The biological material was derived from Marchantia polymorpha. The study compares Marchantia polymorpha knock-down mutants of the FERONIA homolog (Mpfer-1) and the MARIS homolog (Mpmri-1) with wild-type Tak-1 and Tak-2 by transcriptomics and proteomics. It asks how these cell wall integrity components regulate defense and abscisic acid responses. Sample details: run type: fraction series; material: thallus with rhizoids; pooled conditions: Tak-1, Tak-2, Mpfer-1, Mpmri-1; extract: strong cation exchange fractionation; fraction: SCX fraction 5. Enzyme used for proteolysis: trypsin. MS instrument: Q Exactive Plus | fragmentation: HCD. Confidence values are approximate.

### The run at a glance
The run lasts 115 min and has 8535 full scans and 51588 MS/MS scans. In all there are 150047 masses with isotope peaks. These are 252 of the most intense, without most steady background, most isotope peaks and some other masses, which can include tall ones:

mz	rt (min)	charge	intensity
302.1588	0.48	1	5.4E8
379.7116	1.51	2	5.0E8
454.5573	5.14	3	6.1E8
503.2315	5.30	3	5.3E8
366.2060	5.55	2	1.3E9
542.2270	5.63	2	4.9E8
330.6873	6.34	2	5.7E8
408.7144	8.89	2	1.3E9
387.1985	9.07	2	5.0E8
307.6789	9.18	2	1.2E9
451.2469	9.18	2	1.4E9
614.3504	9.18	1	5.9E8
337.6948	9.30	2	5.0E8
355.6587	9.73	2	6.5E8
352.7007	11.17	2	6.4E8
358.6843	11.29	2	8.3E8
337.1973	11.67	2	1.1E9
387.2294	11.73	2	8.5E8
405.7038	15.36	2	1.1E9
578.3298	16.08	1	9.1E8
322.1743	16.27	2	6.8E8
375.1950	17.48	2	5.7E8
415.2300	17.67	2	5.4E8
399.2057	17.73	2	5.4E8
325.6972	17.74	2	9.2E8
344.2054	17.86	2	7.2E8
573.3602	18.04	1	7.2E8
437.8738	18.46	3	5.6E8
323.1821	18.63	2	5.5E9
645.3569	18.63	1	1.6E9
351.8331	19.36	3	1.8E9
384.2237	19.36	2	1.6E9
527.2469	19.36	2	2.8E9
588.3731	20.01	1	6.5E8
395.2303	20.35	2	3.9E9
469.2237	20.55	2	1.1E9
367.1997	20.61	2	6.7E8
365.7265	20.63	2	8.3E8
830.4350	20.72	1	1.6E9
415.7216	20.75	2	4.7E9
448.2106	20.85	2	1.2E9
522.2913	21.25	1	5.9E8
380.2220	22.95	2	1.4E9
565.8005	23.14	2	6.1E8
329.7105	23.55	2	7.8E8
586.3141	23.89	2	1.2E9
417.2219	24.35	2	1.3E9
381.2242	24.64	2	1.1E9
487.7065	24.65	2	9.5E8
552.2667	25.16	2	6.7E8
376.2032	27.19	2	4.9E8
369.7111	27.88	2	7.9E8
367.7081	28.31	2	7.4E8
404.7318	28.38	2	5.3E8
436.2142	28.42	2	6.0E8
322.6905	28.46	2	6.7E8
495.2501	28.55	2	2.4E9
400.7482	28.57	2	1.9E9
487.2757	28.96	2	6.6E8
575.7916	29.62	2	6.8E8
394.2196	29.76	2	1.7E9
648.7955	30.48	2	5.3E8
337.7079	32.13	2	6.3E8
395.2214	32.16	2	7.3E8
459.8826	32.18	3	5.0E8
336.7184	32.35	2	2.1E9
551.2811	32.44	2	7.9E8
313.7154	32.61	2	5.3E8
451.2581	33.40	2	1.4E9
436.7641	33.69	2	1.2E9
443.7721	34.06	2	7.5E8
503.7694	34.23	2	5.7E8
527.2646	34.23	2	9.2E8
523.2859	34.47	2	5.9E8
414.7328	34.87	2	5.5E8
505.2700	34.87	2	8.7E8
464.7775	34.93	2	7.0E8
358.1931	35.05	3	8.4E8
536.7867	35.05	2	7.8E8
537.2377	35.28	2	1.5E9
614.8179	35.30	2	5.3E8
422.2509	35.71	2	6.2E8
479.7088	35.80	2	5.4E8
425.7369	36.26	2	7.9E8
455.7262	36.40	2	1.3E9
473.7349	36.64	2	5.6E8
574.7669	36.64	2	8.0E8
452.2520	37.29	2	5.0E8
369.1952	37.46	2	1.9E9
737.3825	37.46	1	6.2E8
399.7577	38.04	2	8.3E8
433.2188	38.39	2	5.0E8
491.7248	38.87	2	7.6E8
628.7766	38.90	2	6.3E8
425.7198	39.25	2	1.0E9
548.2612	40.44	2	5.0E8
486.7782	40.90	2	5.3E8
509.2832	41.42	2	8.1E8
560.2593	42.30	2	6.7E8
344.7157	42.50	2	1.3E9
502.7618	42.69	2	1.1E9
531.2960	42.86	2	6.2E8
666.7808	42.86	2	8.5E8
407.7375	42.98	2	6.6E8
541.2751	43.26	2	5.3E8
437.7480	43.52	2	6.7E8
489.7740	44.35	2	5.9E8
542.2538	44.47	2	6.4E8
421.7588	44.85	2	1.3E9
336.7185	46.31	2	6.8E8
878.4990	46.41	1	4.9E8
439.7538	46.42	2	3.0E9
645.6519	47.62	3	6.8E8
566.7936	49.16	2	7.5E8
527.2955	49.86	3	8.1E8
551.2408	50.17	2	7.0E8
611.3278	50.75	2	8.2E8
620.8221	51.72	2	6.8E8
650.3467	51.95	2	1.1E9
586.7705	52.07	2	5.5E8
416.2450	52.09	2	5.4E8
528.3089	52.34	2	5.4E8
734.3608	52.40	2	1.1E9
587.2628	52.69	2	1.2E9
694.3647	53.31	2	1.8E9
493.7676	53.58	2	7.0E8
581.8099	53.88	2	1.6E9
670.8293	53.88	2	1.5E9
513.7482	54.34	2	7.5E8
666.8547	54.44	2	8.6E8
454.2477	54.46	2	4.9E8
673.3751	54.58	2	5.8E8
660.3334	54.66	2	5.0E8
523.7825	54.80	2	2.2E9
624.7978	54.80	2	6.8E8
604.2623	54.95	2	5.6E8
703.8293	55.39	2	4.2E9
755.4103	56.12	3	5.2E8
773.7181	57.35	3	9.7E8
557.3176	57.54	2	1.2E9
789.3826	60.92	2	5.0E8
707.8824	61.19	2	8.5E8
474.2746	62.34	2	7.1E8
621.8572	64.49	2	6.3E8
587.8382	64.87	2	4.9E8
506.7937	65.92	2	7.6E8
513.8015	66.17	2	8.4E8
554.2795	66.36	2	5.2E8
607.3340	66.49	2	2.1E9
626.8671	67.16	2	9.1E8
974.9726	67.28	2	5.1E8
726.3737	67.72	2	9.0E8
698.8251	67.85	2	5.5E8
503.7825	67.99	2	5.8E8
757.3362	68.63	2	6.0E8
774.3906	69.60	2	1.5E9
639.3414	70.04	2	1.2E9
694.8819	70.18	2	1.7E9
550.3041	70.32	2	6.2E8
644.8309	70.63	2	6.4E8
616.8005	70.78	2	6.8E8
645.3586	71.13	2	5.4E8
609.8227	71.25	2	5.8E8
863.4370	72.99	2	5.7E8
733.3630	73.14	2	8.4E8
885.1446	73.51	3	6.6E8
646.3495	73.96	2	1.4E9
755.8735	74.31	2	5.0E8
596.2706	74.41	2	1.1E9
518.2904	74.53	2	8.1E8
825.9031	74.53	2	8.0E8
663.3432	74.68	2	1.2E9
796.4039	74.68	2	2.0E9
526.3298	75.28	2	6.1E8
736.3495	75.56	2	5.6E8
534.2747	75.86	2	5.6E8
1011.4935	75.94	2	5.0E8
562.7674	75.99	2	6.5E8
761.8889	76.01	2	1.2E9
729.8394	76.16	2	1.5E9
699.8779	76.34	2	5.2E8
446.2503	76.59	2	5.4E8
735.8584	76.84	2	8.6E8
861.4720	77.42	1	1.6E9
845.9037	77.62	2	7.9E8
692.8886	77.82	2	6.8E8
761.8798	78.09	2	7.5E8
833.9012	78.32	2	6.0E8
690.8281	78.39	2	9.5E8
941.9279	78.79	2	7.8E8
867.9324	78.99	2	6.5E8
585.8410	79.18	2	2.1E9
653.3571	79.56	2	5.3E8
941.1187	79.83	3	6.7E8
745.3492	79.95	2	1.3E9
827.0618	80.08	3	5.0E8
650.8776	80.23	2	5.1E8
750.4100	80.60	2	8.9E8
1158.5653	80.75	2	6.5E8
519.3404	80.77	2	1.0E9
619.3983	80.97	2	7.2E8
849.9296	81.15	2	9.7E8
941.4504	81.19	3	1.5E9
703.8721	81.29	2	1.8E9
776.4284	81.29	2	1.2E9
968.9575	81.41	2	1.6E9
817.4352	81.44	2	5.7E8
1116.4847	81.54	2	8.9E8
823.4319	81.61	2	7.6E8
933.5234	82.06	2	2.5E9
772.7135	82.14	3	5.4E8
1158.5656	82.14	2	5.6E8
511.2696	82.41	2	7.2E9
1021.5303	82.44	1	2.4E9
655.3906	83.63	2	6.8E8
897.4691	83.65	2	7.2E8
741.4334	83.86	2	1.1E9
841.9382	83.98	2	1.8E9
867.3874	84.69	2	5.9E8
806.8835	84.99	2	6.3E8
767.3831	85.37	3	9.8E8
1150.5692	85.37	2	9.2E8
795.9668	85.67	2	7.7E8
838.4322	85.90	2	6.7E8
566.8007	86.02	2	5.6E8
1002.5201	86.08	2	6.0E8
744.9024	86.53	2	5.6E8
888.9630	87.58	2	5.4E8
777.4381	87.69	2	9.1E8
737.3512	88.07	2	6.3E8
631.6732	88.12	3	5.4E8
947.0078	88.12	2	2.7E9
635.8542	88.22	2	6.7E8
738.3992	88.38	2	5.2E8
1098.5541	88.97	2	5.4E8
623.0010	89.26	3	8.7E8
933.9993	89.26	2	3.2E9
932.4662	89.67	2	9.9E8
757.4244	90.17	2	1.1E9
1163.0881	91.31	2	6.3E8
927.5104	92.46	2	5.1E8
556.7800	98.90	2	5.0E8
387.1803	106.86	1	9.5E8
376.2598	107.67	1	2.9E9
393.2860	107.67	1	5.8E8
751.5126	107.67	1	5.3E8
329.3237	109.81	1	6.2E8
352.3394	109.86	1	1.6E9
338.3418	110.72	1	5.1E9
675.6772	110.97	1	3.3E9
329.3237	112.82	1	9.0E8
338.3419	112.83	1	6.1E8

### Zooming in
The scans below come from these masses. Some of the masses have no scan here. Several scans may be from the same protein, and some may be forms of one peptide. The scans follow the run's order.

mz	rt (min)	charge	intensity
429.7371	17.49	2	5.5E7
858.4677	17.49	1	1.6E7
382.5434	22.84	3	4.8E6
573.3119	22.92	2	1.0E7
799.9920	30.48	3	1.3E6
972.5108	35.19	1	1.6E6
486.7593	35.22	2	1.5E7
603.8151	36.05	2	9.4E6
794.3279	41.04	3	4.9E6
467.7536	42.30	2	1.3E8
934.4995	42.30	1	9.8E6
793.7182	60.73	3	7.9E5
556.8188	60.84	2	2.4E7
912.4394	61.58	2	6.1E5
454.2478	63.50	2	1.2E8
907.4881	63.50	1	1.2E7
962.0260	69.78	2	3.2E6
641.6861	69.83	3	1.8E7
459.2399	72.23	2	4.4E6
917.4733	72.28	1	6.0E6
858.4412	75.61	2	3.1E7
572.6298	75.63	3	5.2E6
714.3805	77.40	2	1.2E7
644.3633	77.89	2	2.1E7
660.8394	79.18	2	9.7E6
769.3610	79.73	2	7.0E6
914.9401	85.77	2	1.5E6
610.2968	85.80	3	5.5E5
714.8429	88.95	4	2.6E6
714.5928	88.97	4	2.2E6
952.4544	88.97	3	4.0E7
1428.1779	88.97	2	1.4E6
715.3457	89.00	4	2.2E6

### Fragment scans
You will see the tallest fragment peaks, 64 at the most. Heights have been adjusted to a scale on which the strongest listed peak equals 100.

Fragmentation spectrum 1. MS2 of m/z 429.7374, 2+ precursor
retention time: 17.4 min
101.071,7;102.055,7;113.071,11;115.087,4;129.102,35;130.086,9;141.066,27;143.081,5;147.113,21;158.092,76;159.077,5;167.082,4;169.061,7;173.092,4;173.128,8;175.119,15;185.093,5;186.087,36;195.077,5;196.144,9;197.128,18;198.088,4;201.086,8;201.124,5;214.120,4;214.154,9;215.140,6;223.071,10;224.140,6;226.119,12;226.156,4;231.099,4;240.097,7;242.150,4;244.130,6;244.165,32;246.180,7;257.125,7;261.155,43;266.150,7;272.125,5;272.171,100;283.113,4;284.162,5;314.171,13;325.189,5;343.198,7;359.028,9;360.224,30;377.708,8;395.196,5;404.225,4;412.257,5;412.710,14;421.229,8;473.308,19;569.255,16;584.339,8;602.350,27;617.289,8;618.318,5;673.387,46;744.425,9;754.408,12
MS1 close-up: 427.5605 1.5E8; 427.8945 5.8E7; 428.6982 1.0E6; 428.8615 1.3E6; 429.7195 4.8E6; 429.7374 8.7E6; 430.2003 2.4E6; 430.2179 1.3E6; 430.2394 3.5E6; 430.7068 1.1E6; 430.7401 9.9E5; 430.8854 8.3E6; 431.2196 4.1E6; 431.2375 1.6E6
Interpreted peaks: y1 147.113, y2 261.155, y3 360.224, y4 473.308, y5 602.350, y6 673.387, y7 744.425, b2 186.087, b3 257.125, y1-H2O 129.102, y1-NH3 130.086, y2-NH3 244.130, y3-NH3 343.198, y5-H2O 584.339, b2-NH3 169.061, b3-NH3 240.097, a2 158.092, int(AA-CO) 115.087, int(AA) 143.081, int(AE-CO) 173.092, int(AE) 201.086, int(VN) 214.120, int(AAE) 272.125, int(AEI) 314.171, Imm-E 102.055
Peptide call: NAAEIVNK (99%)
Protein: ERBB-3 BINDING PROTEIN 1 (AXG93_1774s1310, A0A176W361)

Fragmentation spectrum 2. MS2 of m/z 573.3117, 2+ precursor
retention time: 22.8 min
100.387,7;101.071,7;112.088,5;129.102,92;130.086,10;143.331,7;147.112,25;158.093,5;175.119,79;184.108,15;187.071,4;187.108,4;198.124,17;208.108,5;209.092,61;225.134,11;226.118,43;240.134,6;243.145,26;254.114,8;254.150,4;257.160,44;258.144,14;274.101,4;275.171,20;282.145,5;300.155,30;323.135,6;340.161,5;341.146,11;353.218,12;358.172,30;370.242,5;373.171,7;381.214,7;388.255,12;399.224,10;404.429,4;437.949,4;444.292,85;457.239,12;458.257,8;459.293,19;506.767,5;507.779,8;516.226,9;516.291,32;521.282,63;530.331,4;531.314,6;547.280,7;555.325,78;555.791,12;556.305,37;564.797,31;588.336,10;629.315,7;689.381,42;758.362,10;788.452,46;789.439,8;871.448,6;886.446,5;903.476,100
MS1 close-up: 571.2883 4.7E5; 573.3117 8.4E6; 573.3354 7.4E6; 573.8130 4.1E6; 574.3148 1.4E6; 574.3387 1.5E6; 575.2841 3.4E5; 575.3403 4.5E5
Interpreted peaks: y1 147.112, y2 275.171, y3 388.255, y4 459.293, y5 588.336, y6 689.381, y7 788.452, y8 903.476, y9++ 516.291, b2 243.145, b3 358.172, b4 457.239, b7 758.362, b8 871.448, y1-H2O 129.102, y1-NH3 130.086, y2-H2O 257.160, y2-NH3 258.144, y3-H2O 370.242, y8-NH3 886.446, y9-NH3++ 507.779, b2-H2O 225.134, b2-NH3 226.118, b3-H2O 340.161, b3-NH3 341.146, p-NH3++ 564.797, Imm-Q 101.071
Peptide call: NKDVTEALQK (99%)
Protein: ERBB-3 BINDING PROTEIN 1 (AXG93_1774s1310, A0A176W361)

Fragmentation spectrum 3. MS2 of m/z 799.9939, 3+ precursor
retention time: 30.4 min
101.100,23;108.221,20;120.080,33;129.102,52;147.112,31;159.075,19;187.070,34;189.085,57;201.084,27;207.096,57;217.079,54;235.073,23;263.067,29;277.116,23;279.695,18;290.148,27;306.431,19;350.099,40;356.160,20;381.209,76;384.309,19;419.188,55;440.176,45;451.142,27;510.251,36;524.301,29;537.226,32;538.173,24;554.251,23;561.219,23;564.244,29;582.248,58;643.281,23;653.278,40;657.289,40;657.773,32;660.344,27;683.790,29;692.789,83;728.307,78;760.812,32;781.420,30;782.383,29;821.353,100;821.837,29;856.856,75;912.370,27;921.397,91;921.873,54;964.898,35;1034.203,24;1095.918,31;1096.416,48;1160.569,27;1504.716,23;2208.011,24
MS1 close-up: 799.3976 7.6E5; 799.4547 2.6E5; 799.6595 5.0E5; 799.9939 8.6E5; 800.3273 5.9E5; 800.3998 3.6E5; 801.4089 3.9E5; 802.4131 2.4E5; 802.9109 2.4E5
Interpreted peaks: y2 207.096, b12++ 564.244, b14++ 657.289, b15++ 692.789, b16++ 728.307, b18++ 821.353, b19++ 856.856, b20++ 921.397, b21++ 964.898, b23++ 1095.918, y2-H2O 189.085, y4-H2O 451.142, y5-H2O 538.173, b15-H2O++ 683.790, b20-H2O++ 912.370, int(SM[+15.9949]D) 350.099, b23++ 13C 1096.416
Peptide call: GKKGDGPDDAGEGEAAGEAESM[+15.9949]DTS selected as M+1 (90%)
Protein: ERBB-3 BINDING PROTEIN 1 (AXG93_1774s1310, A0A176W361)

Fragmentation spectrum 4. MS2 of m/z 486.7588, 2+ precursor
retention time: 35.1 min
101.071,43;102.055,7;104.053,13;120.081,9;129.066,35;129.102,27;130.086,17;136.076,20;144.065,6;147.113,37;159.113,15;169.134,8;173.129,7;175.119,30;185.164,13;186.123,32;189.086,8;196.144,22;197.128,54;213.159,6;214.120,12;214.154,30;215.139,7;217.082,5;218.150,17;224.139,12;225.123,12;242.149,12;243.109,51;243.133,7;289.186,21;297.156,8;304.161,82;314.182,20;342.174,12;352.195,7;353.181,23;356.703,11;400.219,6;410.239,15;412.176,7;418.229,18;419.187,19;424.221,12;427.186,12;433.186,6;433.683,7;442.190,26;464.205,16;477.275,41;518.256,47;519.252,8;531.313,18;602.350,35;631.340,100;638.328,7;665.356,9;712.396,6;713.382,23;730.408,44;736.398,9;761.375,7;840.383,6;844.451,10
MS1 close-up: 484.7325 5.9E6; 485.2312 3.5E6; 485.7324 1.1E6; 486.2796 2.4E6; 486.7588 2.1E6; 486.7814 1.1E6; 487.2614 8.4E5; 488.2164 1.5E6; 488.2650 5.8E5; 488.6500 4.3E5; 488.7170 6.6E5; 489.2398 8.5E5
Interpreted peaks: y1 175.119, y2 304.161, y3 419.187, y4 518.256, y5 631.340, y6 730.408, y7 844.451, b2 129.066, b3 243.109, b4 342.174, y6-H2O 712.396, y6-NH3 713.382, y6-H2O++ 356.703, a2 101.071, a4 314.182, int(VL-CO) 185.164, int(NV-CO) 186.123, int(VL) 213.159, int(NV) 214.120, Imm-E 102.055
Peptide call: GANVLVDER (99%)
Protein: Bulb-type lectin domain-containing protein (AXG93_2277s1050, A0A176W399)
Probably co-isolated: QIQALEAAK/2 at m/z 486.28, with y1 147.113, y2 218.150, b2 242.149, y3 289.186, y4 418.229, y5 531.313, y6 602.350

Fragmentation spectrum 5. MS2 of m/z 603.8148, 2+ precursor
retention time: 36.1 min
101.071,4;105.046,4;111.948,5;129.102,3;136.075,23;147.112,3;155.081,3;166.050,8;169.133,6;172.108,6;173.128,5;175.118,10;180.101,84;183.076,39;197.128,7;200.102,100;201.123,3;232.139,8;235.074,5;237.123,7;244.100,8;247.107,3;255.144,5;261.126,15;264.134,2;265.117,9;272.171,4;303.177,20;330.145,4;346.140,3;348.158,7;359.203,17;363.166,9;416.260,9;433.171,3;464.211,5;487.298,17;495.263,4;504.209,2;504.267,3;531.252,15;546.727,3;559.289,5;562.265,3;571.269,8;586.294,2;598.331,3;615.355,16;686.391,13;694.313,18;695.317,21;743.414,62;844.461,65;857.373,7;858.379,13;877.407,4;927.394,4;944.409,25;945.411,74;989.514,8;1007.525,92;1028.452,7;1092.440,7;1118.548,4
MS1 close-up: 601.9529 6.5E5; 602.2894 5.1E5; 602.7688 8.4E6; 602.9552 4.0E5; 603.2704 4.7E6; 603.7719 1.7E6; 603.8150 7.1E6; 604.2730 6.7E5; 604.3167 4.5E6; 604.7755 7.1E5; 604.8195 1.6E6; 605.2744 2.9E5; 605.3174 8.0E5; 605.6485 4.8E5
Interpreted peaks: none
Peptide call: no confident match
Some peaks fit a peptide that may have been co-isolated: IM[+15.9949]SYYGDSPR/2 at m/z 602.77, with y1 175.118, b2 261.126, y2 272.171, b3 348.158, y3 359.203, y5 531.252, y6 694.313, y7 857.373, y8 944.409

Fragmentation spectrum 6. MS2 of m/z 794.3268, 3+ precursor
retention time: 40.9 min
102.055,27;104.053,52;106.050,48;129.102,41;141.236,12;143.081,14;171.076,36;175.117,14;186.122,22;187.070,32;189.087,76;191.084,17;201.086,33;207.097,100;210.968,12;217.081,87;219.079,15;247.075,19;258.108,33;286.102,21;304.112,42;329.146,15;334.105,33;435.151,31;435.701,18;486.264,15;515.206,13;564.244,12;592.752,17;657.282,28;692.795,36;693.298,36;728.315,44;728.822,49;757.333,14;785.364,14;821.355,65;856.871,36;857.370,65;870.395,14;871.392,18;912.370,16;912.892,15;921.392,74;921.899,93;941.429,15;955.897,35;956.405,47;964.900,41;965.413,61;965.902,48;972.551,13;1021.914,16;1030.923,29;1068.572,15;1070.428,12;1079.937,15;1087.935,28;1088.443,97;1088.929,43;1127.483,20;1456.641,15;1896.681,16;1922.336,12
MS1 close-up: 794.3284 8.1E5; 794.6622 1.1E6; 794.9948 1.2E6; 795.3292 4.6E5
Interpreted peaks: y1 106.050, y2 207.097, b2 186.122, b5 486.264, b9 870.395, b9++ 435.701, b10 941.429, b12 1127.483, b12++ 564.244, b13++ 592.752, b14++ 657.282, b15++ 692.795, b16++ 728.315, b18++ 821.355, b19++ 856.871, b20++ 921.392, b21++ 964.900, b23++ 1087.935, y2-H2O 189.087, y3-H2O 304.112, y4-H2O 435.151, b20-H2O++ 912.370, b20-NH3++ 912.892, b21-H2O++ 955.897, b21-NH3++ 956.405, b22-NH3++ 1021.914, int(AA) 143.081, int(DA) 187.070, int(SM-CO) 191.084, int(EA) 201.086, int(ES) 217.081, int(SM) 219.079, int(MD) 247.075, int(AGE) 258.108, int(GEAA) 329.146, int(SMD) 334.105, Imm-E 102.055, Imm-M 104.053, b15++ 13C 693.298, b16++ 13C 728.822, b19++ 13C 857.370, b20++ 13C 921.899
Peptide call: GKKGDGPDDAGEGEAAGEAESMDTS (99%)
Protein: ERBB-3 BINDING PROTEIN 1 (AXG93_1774s1310, A0A176W361)

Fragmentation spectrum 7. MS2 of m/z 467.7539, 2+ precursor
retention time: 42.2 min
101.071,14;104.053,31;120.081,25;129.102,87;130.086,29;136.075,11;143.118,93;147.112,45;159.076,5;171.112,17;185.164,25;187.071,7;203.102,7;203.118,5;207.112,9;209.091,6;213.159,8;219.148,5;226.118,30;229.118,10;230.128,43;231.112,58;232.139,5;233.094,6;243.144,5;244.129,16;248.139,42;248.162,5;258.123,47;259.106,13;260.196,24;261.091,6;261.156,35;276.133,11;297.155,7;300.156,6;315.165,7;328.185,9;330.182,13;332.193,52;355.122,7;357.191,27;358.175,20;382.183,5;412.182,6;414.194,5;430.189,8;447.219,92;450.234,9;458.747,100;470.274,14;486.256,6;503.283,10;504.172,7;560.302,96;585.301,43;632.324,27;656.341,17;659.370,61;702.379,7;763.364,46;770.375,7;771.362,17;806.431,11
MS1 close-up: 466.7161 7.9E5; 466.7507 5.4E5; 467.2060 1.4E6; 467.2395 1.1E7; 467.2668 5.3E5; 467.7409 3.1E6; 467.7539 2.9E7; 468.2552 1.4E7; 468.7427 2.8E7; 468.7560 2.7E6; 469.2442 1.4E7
Interpreted peaks: y1 147.112, y2 261.156, y3 332.193, y4 447.219, y5 560.302, y6 659.370, y7 806.431, b2 276.133, y1-H2O 129.102, y1-NH3 130.086, y2-H2O 243.144, y2-NH3 244.129, y3-NH3 315.165, y4-NH3 430.189, b2-H2O 258.123, b2-NH3 259.106, b3-H2O 357.191, b3-NH3 358.175, b4-H2O 470.274, b5-H2O 585.301, b6-H2O 656.341, b7-H2O 770.375, b7-NH3 771.362, a1 101.071, a2 248.139, p-H2O++ 458.747, int(DA-CO) 159.076, int(VI-CO) 185.164, int(DA) 187.071, int(VI) 213.159, int(ID) 229.118, int(IDA) 300.156, int(VID) 328.185, Imm-F 120.081
Peptide call: QFVIDANK (99%)
Protein: ERBB-3 BINDING PROTEIN 1 (AXG93_1774s1310, A0A176W361)

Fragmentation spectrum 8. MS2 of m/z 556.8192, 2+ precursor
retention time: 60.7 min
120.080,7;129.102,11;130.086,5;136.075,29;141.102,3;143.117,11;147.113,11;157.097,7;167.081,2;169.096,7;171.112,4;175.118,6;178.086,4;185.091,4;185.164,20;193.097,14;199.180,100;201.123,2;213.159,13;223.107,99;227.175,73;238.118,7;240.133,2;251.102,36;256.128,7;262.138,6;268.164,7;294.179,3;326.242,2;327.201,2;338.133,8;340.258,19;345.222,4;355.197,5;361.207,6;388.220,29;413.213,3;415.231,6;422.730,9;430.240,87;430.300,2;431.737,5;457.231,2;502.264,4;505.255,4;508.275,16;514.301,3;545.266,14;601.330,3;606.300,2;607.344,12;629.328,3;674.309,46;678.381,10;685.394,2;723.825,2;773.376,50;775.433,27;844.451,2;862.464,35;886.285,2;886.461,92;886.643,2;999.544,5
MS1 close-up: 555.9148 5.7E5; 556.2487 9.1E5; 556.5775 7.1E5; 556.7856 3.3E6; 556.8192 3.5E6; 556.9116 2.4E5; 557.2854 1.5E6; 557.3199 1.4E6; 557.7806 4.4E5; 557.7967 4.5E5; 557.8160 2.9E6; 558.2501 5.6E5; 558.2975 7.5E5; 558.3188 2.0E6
Interpreted peaks: y1 175.118, y4 430.240, y5 545.266, y6 674.309, y7 773.376, y8 886.461, y9 999.544, b2 227.175, b3 340.258, y4-NH3 413.213, a2 199.180, int(PA-CO) 141.102, int(PA) 169.096, int(LV-CO) 185.164, int(LV) 213.159, int(PAS-H2O) 238.118, int(PAS) 256.128, int(ILV) 326.242, int(LVED) 457.231
Peptide call: IILVEDPASR (99%)
Protein: BAG domain-containing protein (AXG93_4295s1410, A0A176WDI6)

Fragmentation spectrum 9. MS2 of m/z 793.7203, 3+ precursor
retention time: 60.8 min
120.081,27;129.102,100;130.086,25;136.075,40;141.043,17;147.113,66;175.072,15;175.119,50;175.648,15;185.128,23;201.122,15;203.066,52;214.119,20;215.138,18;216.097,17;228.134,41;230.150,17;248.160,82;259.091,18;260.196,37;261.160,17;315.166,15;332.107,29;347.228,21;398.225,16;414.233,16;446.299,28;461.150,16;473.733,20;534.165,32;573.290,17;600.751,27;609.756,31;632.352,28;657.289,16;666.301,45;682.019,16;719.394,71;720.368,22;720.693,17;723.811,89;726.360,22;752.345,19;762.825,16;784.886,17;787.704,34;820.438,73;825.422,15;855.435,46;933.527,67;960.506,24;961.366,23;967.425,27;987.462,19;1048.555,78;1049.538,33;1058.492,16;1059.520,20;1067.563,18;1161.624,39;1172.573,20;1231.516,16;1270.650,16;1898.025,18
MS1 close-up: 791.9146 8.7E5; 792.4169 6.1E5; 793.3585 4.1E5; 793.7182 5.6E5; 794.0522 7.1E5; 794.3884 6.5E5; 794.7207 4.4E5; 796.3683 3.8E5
Interpreted peaks: y1 147.113, y2 248.160, y3 347.228, y4 446.299, y6 632.352, y7 719.394, y8 820.438, y9 933.527, y10 1048.555, y11 1161.624, y19+++ 726.360, b2 203.066, b3 332.107, b4 461.150, b8 961.366, b10++ 609.756, b11++ 666.301, b12++ 723.811, b17++ 967.425, y1-H2O 129.102, y1-NH3 130.086, y2-H2O 230.150, y4-NH3++ 215.138, b10-H2O++ 600.751, b11-H2O++ 657.289, a2 175.072, p-H2O+++ 787.704, int(VT) 201.122, int(EE) 259.091
Peptide call: SDEENKEEKELDLTSADVVTK (99%)
Protein: ERBB-3 BINDING PROTEIN 1 (AXG93_1774s1310, A0A176W361)

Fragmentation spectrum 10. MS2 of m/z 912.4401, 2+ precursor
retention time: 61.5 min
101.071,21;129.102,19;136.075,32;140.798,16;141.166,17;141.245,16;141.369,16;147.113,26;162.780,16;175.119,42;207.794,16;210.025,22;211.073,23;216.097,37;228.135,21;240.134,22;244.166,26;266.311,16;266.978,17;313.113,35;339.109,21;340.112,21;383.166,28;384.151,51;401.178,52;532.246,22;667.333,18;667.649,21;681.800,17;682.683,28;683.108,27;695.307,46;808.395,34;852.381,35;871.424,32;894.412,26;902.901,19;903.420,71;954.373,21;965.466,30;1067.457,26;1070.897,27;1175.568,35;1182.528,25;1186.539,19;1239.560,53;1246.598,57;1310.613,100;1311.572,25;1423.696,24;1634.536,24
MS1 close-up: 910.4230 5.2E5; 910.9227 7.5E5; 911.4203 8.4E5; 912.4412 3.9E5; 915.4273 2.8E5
Interpreted peaks: y1 175.119, y4 532.246, y5 695.307, y6 808.395, y11 1310.613, y12 1423.696, b2 216.097, b4 401.178, b3-NH3 313.113, b4-H2O 383.166, b4-NH3 384.151, a1 101.071, Imm-Y 136.075
Peptide call: QSNAIAGNM[+15.9949]LLYNQDR (99%)
Protein: Bulb-type lectin domain-containing protein (AXG93_2277s1050, A0A176W399)

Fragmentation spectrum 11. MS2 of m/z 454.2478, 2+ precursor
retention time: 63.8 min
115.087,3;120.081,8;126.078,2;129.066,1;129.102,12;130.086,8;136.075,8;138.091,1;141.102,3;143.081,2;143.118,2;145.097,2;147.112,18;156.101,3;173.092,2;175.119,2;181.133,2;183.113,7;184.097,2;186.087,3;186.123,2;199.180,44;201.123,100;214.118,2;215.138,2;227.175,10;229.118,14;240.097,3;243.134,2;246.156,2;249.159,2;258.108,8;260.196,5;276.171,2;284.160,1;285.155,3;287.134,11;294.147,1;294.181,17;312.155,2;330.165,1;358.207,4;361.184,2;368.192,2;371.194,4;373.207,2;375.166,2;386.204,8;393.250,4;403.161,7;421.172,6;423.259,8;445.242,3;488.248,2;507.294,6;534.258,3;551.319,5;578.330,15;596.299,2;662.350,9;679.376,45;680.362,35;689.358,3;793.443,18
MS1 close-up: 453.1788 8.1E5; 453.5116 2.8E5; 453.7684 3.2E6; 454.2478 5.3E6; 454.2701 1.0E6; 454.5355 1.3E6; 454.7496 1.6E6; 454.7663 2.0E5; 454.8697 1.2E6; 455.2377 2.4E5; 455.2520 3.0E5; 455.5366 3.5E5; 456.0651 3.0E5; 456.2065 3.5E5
Interpreted peaks: y1 147.112, y2 294.181, y3 393.250, y4 507.294, y5 578.330, y6 679.376, b2 229.118, b3 330.165, y1-H2O 129.102, y1-NH3 130.086, y2-H2O 276.171, y6-NH3 662.350, b3-H2O 312.155, b6-H2O 596.299, a2 201.123, p-H2O++ 445.242, int(TA-CO) 145.097, int(TA) 173.092, int(AN) 186.087, int(NV-CO) 186.123, int(NV) 214.118, int(LT) 215.138, int(ANV) 285.155, int(TAN) 287.134, int(NVF) 361.184, int(TANV) 386.204, Imm-F 120.081
Peptide call: DLTANVFK (99%)
Protein: ERBB-3 BINDING PROTEIN 1 (AXG93_1774s1310, A0A176W361)

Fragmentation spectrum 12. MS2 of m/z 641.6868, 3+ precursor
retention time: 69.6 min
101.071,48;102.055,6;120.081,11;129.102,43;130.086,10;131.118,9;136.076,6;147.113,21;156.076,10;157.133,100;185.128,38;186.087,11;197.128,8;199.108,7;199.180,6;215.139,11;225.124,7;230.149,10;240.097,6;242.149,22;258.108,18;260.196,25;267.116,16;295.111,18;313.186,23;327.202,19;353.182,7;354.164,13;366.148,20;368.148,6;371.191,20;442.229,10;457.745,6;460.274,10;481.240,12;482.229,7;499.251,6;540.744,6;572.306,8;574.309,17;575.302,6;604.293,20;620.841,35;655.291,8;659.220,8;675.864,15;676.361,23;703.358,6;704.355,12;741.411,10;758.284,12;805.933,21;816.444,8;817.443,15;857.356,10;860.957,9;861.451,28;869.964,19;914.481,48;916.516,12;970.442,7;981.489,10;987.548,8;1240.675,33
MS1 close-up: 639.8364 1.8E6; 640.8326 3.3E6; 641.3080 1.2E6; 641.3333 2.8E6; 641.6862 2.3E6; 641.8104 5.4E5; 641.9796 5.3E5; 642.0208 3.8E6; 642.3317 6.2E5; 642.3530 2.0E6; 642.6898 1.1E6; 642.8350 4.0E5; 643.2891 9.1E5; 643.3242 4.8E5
Interpreted peaks: y1 147.113, y2 260.196, y4 460.274, y5 575.302, y8 914.481, y8++ 457.745, y11 1240.675, y11++ 620.841, y13++ 741.411, y14++ 805.933, y15++ 869.964, b2 185.128, b3 313.186, b4 442.229, y1-H2O 129.102, y1-NH3 130.086, y12-H2O++ 675.864, y12-NH3++ 676.361, y15-H2O++ 860.957, y15-NH3++ 861.451, a2 157.133, int(PT) 199.108, int(TK) 230.149, int(QE-H2O) 240.097, int(LQ) 242.149, int(QE) 258.108, int(PTK) 327.202, int(LQE-H2O) 353.182, int(LQE) 371.191, int(QELQ) 499.251, int(PLEDAE) 655.291, Imm-Q 101.071, Imm-E 102.055
Peptide call: ALQELQPTKPLEDAEIK (99%)
Protein: ERBB-3 BINDING PROTEIN 1 (AXG93_1774s1310, A0A176W361)

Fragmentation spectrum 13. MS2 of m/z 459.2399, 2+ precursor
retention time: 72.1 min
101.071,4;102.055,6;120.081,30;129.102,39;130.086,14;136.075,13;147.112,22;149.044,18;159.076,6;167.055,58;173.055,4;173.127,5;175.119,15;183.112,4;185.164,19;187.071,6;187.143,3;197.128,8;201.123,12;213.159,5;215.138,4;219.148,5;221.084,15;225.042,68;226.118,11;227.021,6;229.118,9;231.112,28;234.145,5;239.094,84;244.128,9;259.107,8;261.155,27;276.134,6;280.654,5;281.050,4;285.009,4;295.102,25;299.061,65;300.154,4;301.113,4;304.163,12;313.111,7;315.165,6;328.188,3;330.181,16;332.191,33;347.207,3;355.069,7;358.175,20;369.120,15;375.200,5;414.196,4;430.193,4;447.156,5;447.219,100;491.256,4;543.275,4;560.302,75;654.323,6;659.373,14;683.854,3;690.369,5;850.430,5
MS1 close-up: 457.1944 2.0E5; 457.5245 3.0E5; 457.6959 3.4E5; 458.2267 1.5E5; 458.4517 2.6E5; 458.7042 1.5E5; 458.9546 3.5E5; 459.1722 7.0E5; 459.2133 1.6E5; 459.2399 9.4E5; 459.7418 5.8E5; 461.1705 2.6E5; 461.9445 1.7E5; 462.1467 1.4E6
Against scan 7, the neutral mass is about 17.03 Da lighter. Shared peaks include scan 7's y1, y2, y3, y4, y5 and y6. Moved by the same mass: that scan's b2 to 259.107.
Interpreted peaks: y1 147.112, y2 261.155, y3 332.191, y4 447.219, y5 560.302, y5++ 280.654, y6 659.373, b2 259.107, b3 358.175, y1-H2O 129.102, y1-NH3 130.086, y2-NH3 244.128, y3-NH3 315.165, y4-NH3 430.193, y5-NH3 543.275, a2 231.112, a3 330.181, int(DA-CO) 159.076, int(VI-CO) 185.164, int(DA) 187.071, int(ID-CO) 201.123, int(VI) 213.159, int(ID) 229.118, int(IDA) 300.154, int(DAN) 301.113, int(VID) 328.188, int(IDAN) 414.196, Imm-Q 101.071, Imm-F 120.081
Peptide call: [-17.0265]-QFVIDANK (99%)
Protein: ERBB-3 BINDING PROTEIN 1 (AXG93_1774s1310, A0A176W361)

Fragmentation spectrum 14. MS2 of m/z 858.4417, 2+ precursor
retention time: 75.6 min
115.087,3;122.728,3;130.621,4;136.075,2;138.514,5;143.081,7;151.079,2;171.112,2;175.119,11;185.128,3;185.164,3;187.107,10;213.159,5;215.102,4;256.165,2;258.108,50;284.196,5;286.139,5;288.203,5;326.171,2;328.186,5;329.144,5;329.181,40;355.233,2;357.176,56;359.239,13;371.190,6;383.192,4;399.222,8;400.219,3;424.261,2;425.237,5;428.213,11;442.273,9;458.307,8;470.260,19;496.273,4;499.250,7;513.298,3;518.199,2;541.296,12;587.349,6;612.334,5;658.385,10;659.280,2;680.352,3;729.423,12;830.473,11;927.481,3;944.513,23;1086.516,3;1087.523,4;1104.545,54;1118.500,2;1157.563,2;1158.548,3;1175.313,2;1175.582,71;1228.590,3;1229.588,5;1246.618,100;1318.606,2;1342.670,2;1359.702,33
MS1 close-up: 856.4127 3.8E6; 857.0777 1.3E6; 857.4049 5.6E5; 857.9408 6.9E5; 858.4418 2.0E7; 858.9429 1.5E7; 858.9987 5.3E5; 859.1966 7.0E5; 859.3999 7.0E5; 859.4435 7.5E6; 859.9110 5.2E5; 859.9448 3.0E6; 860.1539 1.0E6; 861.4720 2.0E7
Interpreted peaks: y1 175.119, y2 288.203, y3 359.239, y4 458.307, y5 587.349, y6 658.385, y7 729.423, y8 830.473, y9 944.513, y10 1104.545, y11 1175.582, y12 1246.618, y13 1359.702, y13++ 680.352, b2 143.081, b3 258.108, b4 357.176, b5 470.260, b6 541.296, b7 612.334, y9-NH3 927.481, y10-NH3 1087.523, y11-H2O 1157.563, y11-NH3 1158.548, y12-NH3 1229.588, y13-NH3 1342.670, a2 115.087, a4 329.181, int(VA) 171.112, int(IA) 185.128, int(VI-CO) 185.164, int(DV-CO) 187.107, int(VI) 213.159, int(DV) 215.102, int(IAA) 256.165, int(VIA) 284.196, int(ADV) 286.139, int(DVI) 328.186, int(VIAA) 355.233, int(AAEV) 371.190, int(ADVI) 399.222
Peptide call: AADVIAAC[+57.0215]NTAAEVALR (99%)
Protein: ERBB-3 BINDING PROTEIN 1 (AXG93_1774s1310, A0A176W361)

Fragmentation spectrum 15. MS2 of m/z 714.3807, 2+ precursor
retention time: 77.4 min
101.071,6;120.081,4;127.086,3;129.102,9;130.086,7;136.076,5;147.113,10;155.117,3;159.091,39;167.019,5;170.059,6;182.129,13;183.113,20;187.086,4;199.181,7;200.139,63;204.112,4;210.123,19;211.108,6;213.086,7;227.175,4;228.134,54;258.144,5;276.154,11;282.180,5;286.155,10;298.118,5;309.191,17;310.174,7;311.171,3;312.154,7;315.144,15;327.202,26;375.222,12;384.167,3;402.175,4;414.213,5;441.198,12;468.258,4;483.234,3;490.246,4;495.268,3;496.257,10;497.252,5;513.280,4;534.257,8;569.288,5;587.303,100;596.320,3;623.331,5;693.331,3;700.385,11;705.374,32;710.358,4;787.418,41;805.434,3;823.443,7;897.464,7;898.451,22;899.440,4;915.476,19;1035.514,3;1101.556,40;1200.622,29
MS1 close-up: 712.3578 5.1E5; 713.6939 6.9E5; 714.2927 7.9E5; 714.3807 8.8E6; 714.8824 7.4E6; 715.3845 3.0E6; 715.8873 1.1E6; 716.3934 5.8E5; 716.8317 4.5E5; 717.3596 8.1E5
Interpreted peaks: y1 147.113, y2 276.154, y3 375.222, y4 490.246, y5 587.303, y6 700.385, y7 787.418, y8 915.476, y9 1101.556, y10 1200.622, b2 228.134, b3 327.202, b4 513.280, y1-H2O 129.102, y1-NH3 130.086, y2-H2O 258.144, y5-H2O 569.288, y8-H2O 897.464, y8-NH3 898.451, b2-H2O 210.123, b2-NH3 211.108, b3-H2O 309.191, b3-NH3 310.174, b4-H2O 495.268, b4-NH3 496.257, b5-H2O 623.331, b6-H2O 710.358, b7-H2O 823.443, b9-H2O 1035.514, a1 101.071, a2 200.139, p-H2O++ 705.374, int(PD) 213.086, int(VW) 286.155, int(PDV) 312.154, int(WQ) 315.144, int(WQS-H2O) 384.167, int(WQS) 402.175, int(VWQ) 414.213, int(PDVE) 441.198, Imm-W 159.091
Peptide call: QVVWQSIPDVEK (99%)
Protein: Bulb-type lectin domain-containing protein (AXG93_2277s1050, A0A176W399)

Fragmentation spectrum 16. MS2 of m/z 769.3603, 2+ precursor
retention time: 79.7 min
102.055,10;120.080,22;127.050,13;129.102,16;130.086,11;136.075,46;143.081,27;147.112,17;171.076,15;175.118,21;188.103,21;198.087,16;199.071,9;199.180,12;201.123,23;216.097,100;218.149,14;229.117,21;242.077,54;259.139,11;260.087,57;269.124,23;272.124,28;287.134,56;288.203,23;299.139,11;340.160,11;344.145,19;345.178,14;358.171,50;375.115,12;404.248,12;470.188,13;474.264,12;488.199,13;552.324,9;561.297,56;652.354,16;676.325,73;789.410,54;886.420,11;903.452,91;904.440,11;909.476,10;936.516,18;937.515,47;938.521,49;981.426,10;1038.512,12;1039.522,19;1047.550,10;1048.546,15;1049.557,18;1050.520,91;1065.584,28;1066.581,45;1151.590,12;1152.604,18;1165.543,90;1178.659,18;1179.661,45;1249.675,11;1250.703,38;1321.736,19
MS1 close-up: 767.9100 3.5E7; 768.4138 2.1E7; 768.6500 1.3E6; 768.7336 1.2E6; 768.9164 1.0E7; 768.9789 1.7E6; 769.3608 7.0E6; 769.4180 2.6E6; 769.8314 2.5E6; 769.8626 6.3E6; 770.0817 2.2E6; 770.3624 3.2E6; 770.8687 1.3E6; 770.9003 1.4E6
Interpreted peaks: y1 175.118, y2 288.203, y4 474.264, y5 561.297, y6 676.325, y7 789.410, y8 903.452, y9 1050.520, y10 1165.543, b3 260.087, b5 488.199, y8-NH3 886.420, b2-H2O 127.050, b3-H2O 242.077, b5-H2O 470.188, int(DLD) 344.145, Imm-E 102.055, Imm-F 120.080
Peptide call: GSDLDFNLDSGELR (99%)
Protein: a variant or close relative of Bulb-type lectin domain-containing protein (AXG93_2277s1050, A0A176W399)
Probably co-isolated: NTAALQGNITFSVAK/2 at m/z 767.92, with y1 147.112, b2 216.097, y2 218.149, b3 287.134, b4 358.171, y4 404.248, y9 936.516

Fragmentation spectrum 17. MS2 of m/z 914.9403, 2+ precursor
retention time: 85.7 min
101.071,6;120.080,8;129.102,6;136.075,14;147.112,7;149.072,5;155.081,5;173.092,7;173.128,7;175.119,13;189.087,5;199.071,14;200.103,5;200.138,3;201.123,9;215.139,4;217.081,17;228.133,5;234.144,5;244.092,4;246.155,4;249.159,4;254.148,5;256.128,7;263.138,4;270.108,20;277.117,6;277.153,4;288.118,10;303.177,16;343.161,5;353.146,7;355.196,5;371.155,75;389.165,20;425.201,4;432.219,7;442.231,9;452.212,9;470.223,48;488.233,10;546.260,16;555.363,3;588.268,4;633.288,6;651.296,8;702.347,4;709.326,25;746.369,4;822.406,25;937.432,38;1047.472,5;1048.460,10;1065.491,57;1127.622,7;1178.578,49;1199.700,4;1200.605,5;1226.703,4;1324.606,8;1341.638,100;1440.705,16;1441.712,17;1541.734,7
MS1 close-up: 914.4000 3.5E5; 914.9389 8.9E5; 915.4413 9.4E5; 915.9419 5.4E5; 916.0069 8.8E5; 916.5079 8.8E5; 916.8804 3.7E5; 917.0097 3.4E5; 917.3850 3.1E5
Interpreted peaks: y1 175.119, y2 246.155, y3 303.177, y4 432.219, y5 546.260, y6 709.326, y7 822.406, y8 937.432, y9 1065.491, y10 1178.578, y11 1341.638, y12 1440.705, b2 217.081, b3 288.118, b4 389.165, b5 488.233, b6 651.296, y9-H2O 1047.472, y9-NH3 1048.460, y11-NH3 1324.606, b2-H2O 199.071, b3-H2O 270.108, b4-H2O 371.155, b5-H2O 470.223, b6-H2O 633.288, b7-H2O 746.369, a2 189.087, int(TA-H2O) 155.081, int(TA) 173.092, int(TV-CO) 173.128, int(TV) 201.123, int(QD) 244.092, int(YL-CO) 249.159, int(VY) 263.138, int(YL) 277.153, Imm-Q 101.071, Imm-Y 136.075, y12 13C 1441.712
Peptide call: DTATVYLQDLYNEGAR (99%)
Protein: Uncharacterized protein (Mp_1g06340, A0AAF6AM50)

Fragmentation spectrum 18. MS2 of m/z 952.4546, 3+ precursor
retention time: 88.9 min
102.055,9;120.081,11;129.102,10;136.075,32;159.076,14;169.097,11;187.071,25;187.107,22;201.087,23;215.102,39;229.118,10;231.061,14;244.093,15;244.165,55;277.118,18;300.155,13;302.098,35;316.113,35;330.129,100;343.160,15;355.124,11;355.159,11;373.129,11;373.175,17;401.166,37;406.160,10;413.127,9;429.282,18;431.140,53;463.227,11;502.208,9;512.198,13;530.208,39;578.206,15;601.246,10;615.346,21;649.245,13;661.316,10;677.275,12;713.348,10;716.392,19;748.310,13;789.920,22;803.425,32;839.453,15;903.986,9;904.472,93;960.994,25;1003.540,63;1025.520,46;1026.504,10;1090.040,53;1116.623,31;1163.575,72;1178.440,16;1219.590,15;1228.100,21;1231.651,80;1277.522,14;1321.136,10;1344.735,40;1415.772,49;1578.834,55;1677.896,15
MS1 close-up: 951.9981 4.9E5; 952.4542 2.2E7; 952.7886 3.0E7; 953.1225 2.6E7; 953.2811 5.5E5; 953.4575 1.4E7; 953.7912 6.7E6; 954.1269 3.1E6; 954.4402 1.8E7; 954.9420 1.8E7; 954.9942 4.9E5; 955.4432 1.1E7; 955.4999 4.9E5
Interpreted peaks: y2 244.165, y4 429.282, y6 615.346, y7 716.392, y8 803.425, y9 904.472, y10 1003.540, y11 1116.623, y12 1231.651, y13 1344.735, y14 1415.772, y15 1578.834, y15++ 789.920, y16 1677.896, y16++ 839.453, y18++ 960.994, y19++ 1025.520, y20++ 1090.040, y21++ 1163.575, y22++ 1228.100, y24++ 1321.136, b2 215.102, b3 330.129, b4 401.166, b5 530.208, b6 677.275, b10 1178.440, b11 1277.522, y1-H2O 129.102, y22-NH3++ 1219.590, b5-H2O 512.198, a2 187.107, int(TG) 159.076, int(DA) 187.071, int(AE) 201.087, int(EV) 229.118, int(DD) 231.061, int(EN) 244.093, int(EF) 277.118, int(AID) 300.155, int(DDA) 302.098, int(DAE) 316.113, int(NEV) 343.160, int(EFE) 406.160, int(DDAE) 431.140, Imm-E 102.055, Imm-F 120.081, Imm-Y 136.075
Peptide call: VDDAEFEENEVYAIDIVTSTGEGKPK (99%)
Protein: ERBB-3 BINDING PROTEIN 1 (AXG93_1774s1310, A0A176W361)

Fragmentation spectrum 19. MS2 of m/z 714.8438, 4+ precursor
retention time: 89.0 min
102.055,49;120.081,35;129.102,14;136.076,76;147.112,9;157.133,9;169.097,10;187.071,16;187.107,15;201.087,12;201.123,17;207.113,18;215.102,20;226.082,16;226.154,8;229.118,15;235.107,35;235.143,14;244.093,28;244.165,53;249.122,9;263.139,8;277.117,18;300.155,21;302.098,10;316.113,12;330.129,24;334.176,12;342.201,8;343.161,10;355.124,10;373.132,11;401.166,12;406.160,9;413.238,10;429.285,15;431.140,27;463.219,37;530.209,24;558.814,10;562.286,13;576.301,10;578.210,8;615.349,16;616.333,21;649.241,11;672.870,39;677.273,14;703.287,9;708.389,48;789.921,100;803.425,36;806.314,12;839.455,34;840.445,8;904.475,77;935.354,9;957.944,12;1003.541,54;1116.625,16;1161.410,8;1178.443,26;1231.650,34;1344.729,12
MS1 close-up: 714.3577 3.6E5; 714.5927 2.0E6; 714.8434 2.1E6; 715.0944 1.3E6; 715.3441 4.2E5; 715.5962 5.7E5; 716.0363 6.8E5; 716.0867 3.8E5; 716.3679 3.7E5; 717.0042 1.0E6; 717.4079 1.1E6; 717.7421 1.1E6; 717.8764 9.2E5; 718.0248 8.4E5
Interpreted peaks: y1 147.112, y2 244.165, y4 429.285, y6 615.349, y8 803.425, y9 904.475, y10 1003.541, y11 1116.625, y11++ 558.814, y12 1231.650, y12++ 616.333, y13 1344.729, y13++ 672.870, y14++ 708.389, y15++ 789.921, y16++ 839.455, b2 215.102, b3 330.129, b4 401.166, b5 530.209, b6 677.273, b7 806.314, b8 935.354, b10 1178.443, y1-H2O 129.102, y2-H2O 226.154, b10-NH3 1161.410, a2 187.107, int(DA) 187.071, int(AE) 201.087, int(VT) 201.123, int(YA-CO) 207.113, int(EN-H2O) 226.082, int(EV) 229.118, int(YA) 235.107, int(VY-CO) 235.143, int(EN) 244.093, int(EF-CO) 249.122, int(VY) 263.139, int(EF) 277.117, int(AID) 300.155, int(DDA) 302.098, int(DAE) 316.113, int(VYA) 334.176, int(IDI) 342.201, int(NEV) 343.161, int(EEN-H2O) 355.124, int(EEN) 373.132, int(EFE) 406.160, int(AIDI) 413.238, int(DDAE) 431.140, int(EVYA) 463.219, Imm-E 102.055, Imm-F 120.081, Imm-Y 136.076
Peptide call: VDDAEFEENEVYAIDIVTSTGEGKPK selected as M+1 (99%)
Protein: ERBB-3 BINDING PROTEIN 1 (AXG93_1774s1310, A0A176W361)

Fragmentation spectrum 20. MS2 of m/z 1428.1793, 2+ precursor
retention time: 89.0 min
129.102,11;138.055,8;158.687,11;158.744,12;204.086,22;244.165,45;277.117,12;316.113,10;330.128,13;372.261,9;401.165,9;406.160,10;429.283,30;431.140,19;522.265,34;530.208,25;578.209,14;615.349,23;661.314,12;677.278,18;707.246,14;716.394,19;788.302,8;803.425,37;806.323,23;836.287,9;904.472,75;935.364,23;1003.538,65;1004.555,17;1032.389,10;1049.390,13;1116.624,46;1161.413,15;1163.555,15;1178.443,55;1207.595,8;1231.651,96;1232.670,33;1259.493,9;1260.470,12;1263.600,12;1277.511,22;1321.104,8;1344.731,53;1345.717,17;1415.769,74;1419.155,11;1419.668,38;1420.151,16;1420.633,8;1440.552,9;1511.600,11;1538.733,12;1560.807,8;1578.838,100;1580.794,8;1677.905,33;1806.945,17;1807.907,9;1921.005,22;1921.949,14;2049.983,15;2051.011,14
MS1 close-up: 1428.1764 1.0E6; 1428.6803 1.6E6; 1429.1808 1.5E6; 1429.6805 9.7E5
The same neutral mass as scan 18, in a different charge state and at about the same time. Recurring here: scan 18's y9, y10, y11, y12, y13, y14, y15 and y16.
Interpreted peaks: y2 244.165, y3 372.261, y4 429.283, y6 615.349, y7 716.394, y8 803.425, y9 904.472, y10 1003.538, y11 1116.624, y12 1231.651, y13 1344.731, y14 1415.769, y15 1578.838, y16 1677.905, y17 1806.945, y18 1921.005, y23++ 1263.600, b3 330.128, b4 401.165, b5 530.208, b6 677.278, b7 806.323, b8 935.364, b9 1049.390, b10 1178.443, b11 1277.511, b13 1511.600, y1-H2O 129.102, y15-H2O 1560.807, b7-H2O 788.302, b9-NH3 1032.389, b10-NH3 1161.413, b11-H2O 1259.493, b11-NH3 1260.470, p-H2O++ 1419.155, p-NH3++ 1419.668, int(EF) 277.117, int(DAE) 316.113, int(EFE) 406.160, int(DDAE) 431.140
Peptide call: VDDAEFEENEVYAIDIVTSTGEGKPK (99%)
Protein: ERBB-3 BINDING PROTEIN 1 (AXG93_1774s1310, A0A176W361)

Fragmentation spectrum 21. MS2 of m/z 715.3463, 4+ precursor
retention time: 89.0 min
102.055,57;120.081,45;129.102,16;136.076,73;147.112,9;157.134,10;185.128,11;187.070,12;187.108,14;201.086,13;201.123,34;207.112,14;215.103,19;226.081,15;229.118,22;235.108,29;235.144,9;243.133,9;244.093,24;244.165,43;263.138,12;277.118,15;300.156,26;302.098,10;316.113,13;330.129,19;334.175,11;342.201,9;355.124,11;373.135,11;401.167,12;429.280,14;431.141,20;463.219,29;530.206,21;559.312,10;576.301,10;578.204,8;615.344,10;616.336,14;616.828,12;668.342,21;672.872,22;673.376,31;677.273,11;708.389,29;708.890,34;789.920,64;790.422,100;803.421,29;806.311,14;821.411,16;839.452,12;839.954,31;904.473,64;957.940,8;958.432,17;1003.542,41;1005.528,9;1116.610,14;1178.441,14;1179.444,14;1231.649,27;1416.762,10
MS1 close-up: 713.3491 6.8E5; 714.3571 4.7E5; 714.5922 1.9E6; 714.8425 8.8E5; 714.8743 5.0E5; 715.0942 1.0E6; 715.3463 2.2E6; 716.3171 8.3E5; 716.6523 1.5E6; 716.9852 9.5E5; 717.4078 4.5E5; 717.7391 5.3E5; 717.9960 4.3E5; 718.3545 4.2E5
Interpreted peaks: y1 147.112, y2 244.165, y4 429.280, y6 615.344, y8 803.421, y9 904.473, y10 1003.542, y11 1116.610, y12 1231.649, y12++ 616.336, y13++ 672.872, y14++ 708.389, y15++ 789.920, y16++ 839.452, b2 215.103, b3 330.129, b4 401.167, b5 530.206, b6 677.273, b7 806.311, b10 1178.441, y1-H2O 129.102, a2 187.108, int(AI-CO) 157.134, int(AI) 185.128, int(DA) 187.070, int(AE) 201.086, int(VT) 201.123, int(YA-CO) 207.112, int(EN-H2O) 226.081, int(EV) 229.118, int(YA) 235.108, int(VY-CO) 235.144, int(EN) 244.093, int(VY) 263.138, int(EF) 277.118, int(AID) 300.156, int(DDA) 302.098, int(DAE) 316.113, int(VYA) 334.175, int(IDI) 342.201, int(EEN-H2O) 355.124, int(EEN) 373.135, int(DDAE) 431.141, int(EVYA) 463.219, Imm-E 102.055, Imm-F 120.081, Imm-Y 136.076, y13++ 13C 673.376, y14++ 13C 708.890, y15++ 13C 790.422, y16++ 13C 839.954, b10 13C 1179.444
Peptide call: VDDAEFEENEVYAIDIVTSTGEGKPK selected as M+3 (99%)
Protein: ERBB-3 BINDING PROTEIN 1 (AXG93_1774s1310, A0A176W361)

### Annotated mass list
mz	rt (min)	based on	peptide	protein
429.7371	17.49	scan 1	NAAEIVNK	ERBB-3 BINDING PROTEIN 1 (A0A176W361)
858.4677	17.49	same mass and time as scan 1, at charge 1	NAAEIVNK	ERBB-3 BINDING PROTEIN 1 (A0A176W361)
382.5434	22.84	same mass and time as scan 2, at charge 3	NKDVTEALQK	ERBB-3 BINDING PROTEIN 1 (A0A176W361)
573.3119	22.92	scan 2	NKDVTEALQK	ERBB-3 BINDING PROTEIN 1 (A0A176W361)
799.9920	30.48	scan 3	GKKGDGPDDAGEGEAAGEAESM[+15.9949]DTS selected as M+1	ERBB-3 BINDING PROTEIN 1 (A0A176W361)
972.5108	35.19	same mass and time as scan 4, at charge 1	GANVLVDER	Bulb-type lectin domain-containing protein (A0A176W399)
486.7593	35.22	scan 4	GANVLVDER	Bulb-type lectin domain-containing protein (A0A176W399)
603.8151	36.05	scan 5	unknown	-
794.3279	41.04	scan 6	GKKGDGPDDAGEGEAAGEAESMDTS	ERBB-3 BINDING PROTEIN 1 (A0A176W361)
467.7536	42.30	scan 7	QFVIDANK	ERBB-3 BINDING PROTEIN 1 (A0A176W361)
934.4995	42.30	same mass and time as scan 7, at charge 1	QFVIDANK	ERBB-3 BINDING PROTEIN 1 (A0A176W361)
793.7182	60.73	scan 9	SDEENKEEKELDLTSADVVTK	ERBB-3 BINDING PROTEIN 1 (A0A176W361)
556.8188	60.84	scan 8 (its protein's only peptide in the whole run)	IILVEDPASR	BAG domain-containing protein (A0A176WDI6) (rests on one peptide)
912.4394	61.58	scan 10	QSNAIAGNM[+15.9949]LLYNQDR	Bulb-type lectin domain-containing protein (A0A176W399)
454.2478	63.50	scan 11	DLTANVFK	ERBB-3 BINDING PROTEIN 1 (A0A176W361)
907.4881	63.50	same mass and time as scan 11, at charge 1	DLTANVFK	ERBB-3 BINDING PROTEIN 1 (A0A176W361)
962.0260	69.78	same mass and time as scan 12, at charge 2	ALQELQPTKPLEDAEIK	ERBB-3 BINDING PROTEIN 1 (A0A176W361)
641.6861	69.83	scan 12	ALQELQPTKPLEDAEIK	ERBB-3 BINDING PROTEIN 1 (A0A176W361)
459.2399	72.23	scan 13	[-17.0265]-QFVIDANK	ERBB-3 BINDING PROTEIN 1 (A0A176W361)
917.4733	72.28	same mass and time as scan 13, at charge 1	[-17.0265]-QFVIDANK	ERBB-3 BINDING PROTEIN 1 (A0A176W361)
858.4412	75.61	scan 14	AADVIAAC[+57.0215]NTAAEVALR	ERBB-3 BINDING PROTEIN 1 (A0A176W361)
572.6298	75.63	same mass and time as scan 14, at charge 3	AADVIAAC[+57.0215]NTAAEVALR	ERBB-3 BINDING PROTEIN 1 (A0A176W361)
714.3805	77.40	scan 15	QVVWQSIPDVEK	Bulb-type lectin domain-containing protein (A0A176W399)
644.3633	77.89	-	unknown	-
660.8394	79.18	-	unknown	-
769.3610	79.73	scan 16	GSDLDFNLDSGELR	a variant or close relative of Bulb-type lectin domain-containing protein (A0A176W399)
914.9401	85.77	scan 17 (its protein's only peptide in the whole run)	DTATVYLQDLYNEGAR	Uncharacterized protein (A0AAF6AM50) (rests on one peptide)
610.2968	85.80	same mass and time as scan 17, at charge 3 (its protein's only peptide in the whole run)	DTATVYLQDLYNEGAR	Uncharacterized protein (A0AAF6AM50) (rests on one peptide)
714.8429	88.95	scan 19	VDDAEFEENEVYAIDIVTSTGEGKPK selected as M+1	ERBB-3 BINDING PROTEIN 1 (A0A176W361)
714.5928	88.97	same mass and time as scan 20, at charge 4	VDDAEFEENEVYAIDIVTSTGEGKPK	ERBB-3 BINDING PROTEIN 1 (A0A176W361)
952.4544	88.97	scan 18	VDDAEFEENEVYAIDIVTSTGEGKPK	ERBB-3 BINDING PROTEIN 1 (A0A176W361)
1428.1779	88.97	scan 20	VDDAEFEENEVYAIDIVTSTGEGKPK	ERBB-3 BINDING PROTEIN 1 (A0A176W361)
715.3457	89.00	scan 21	VDDAEFEENEVYAIDIVTSTGEGKPK selected as M+3	ERBB-3 BINDING PROTEIN 1 (A0A176W361)

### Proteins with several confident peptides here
- Scans 1, 2, 3, 6, 7, 9, 11, 12, 13, 14, 18, 19, 20 and 21: 9 peptides of ERBB-3 BINDING PROTEIN 1 (AXG93_1774s1310, A0A176W361). These scans cover residues 2-22, 25-32, 60-67, 138-154, 174-183, 203-210, 222-247, 346-362 and 382-406 of its 406 residues.
- Scans 4, 10, 15 and 16: 4 peptides of Bulb-type lectin domain-containing protein (AXG93_2277s1050, A0A176W399) or of its close relatives.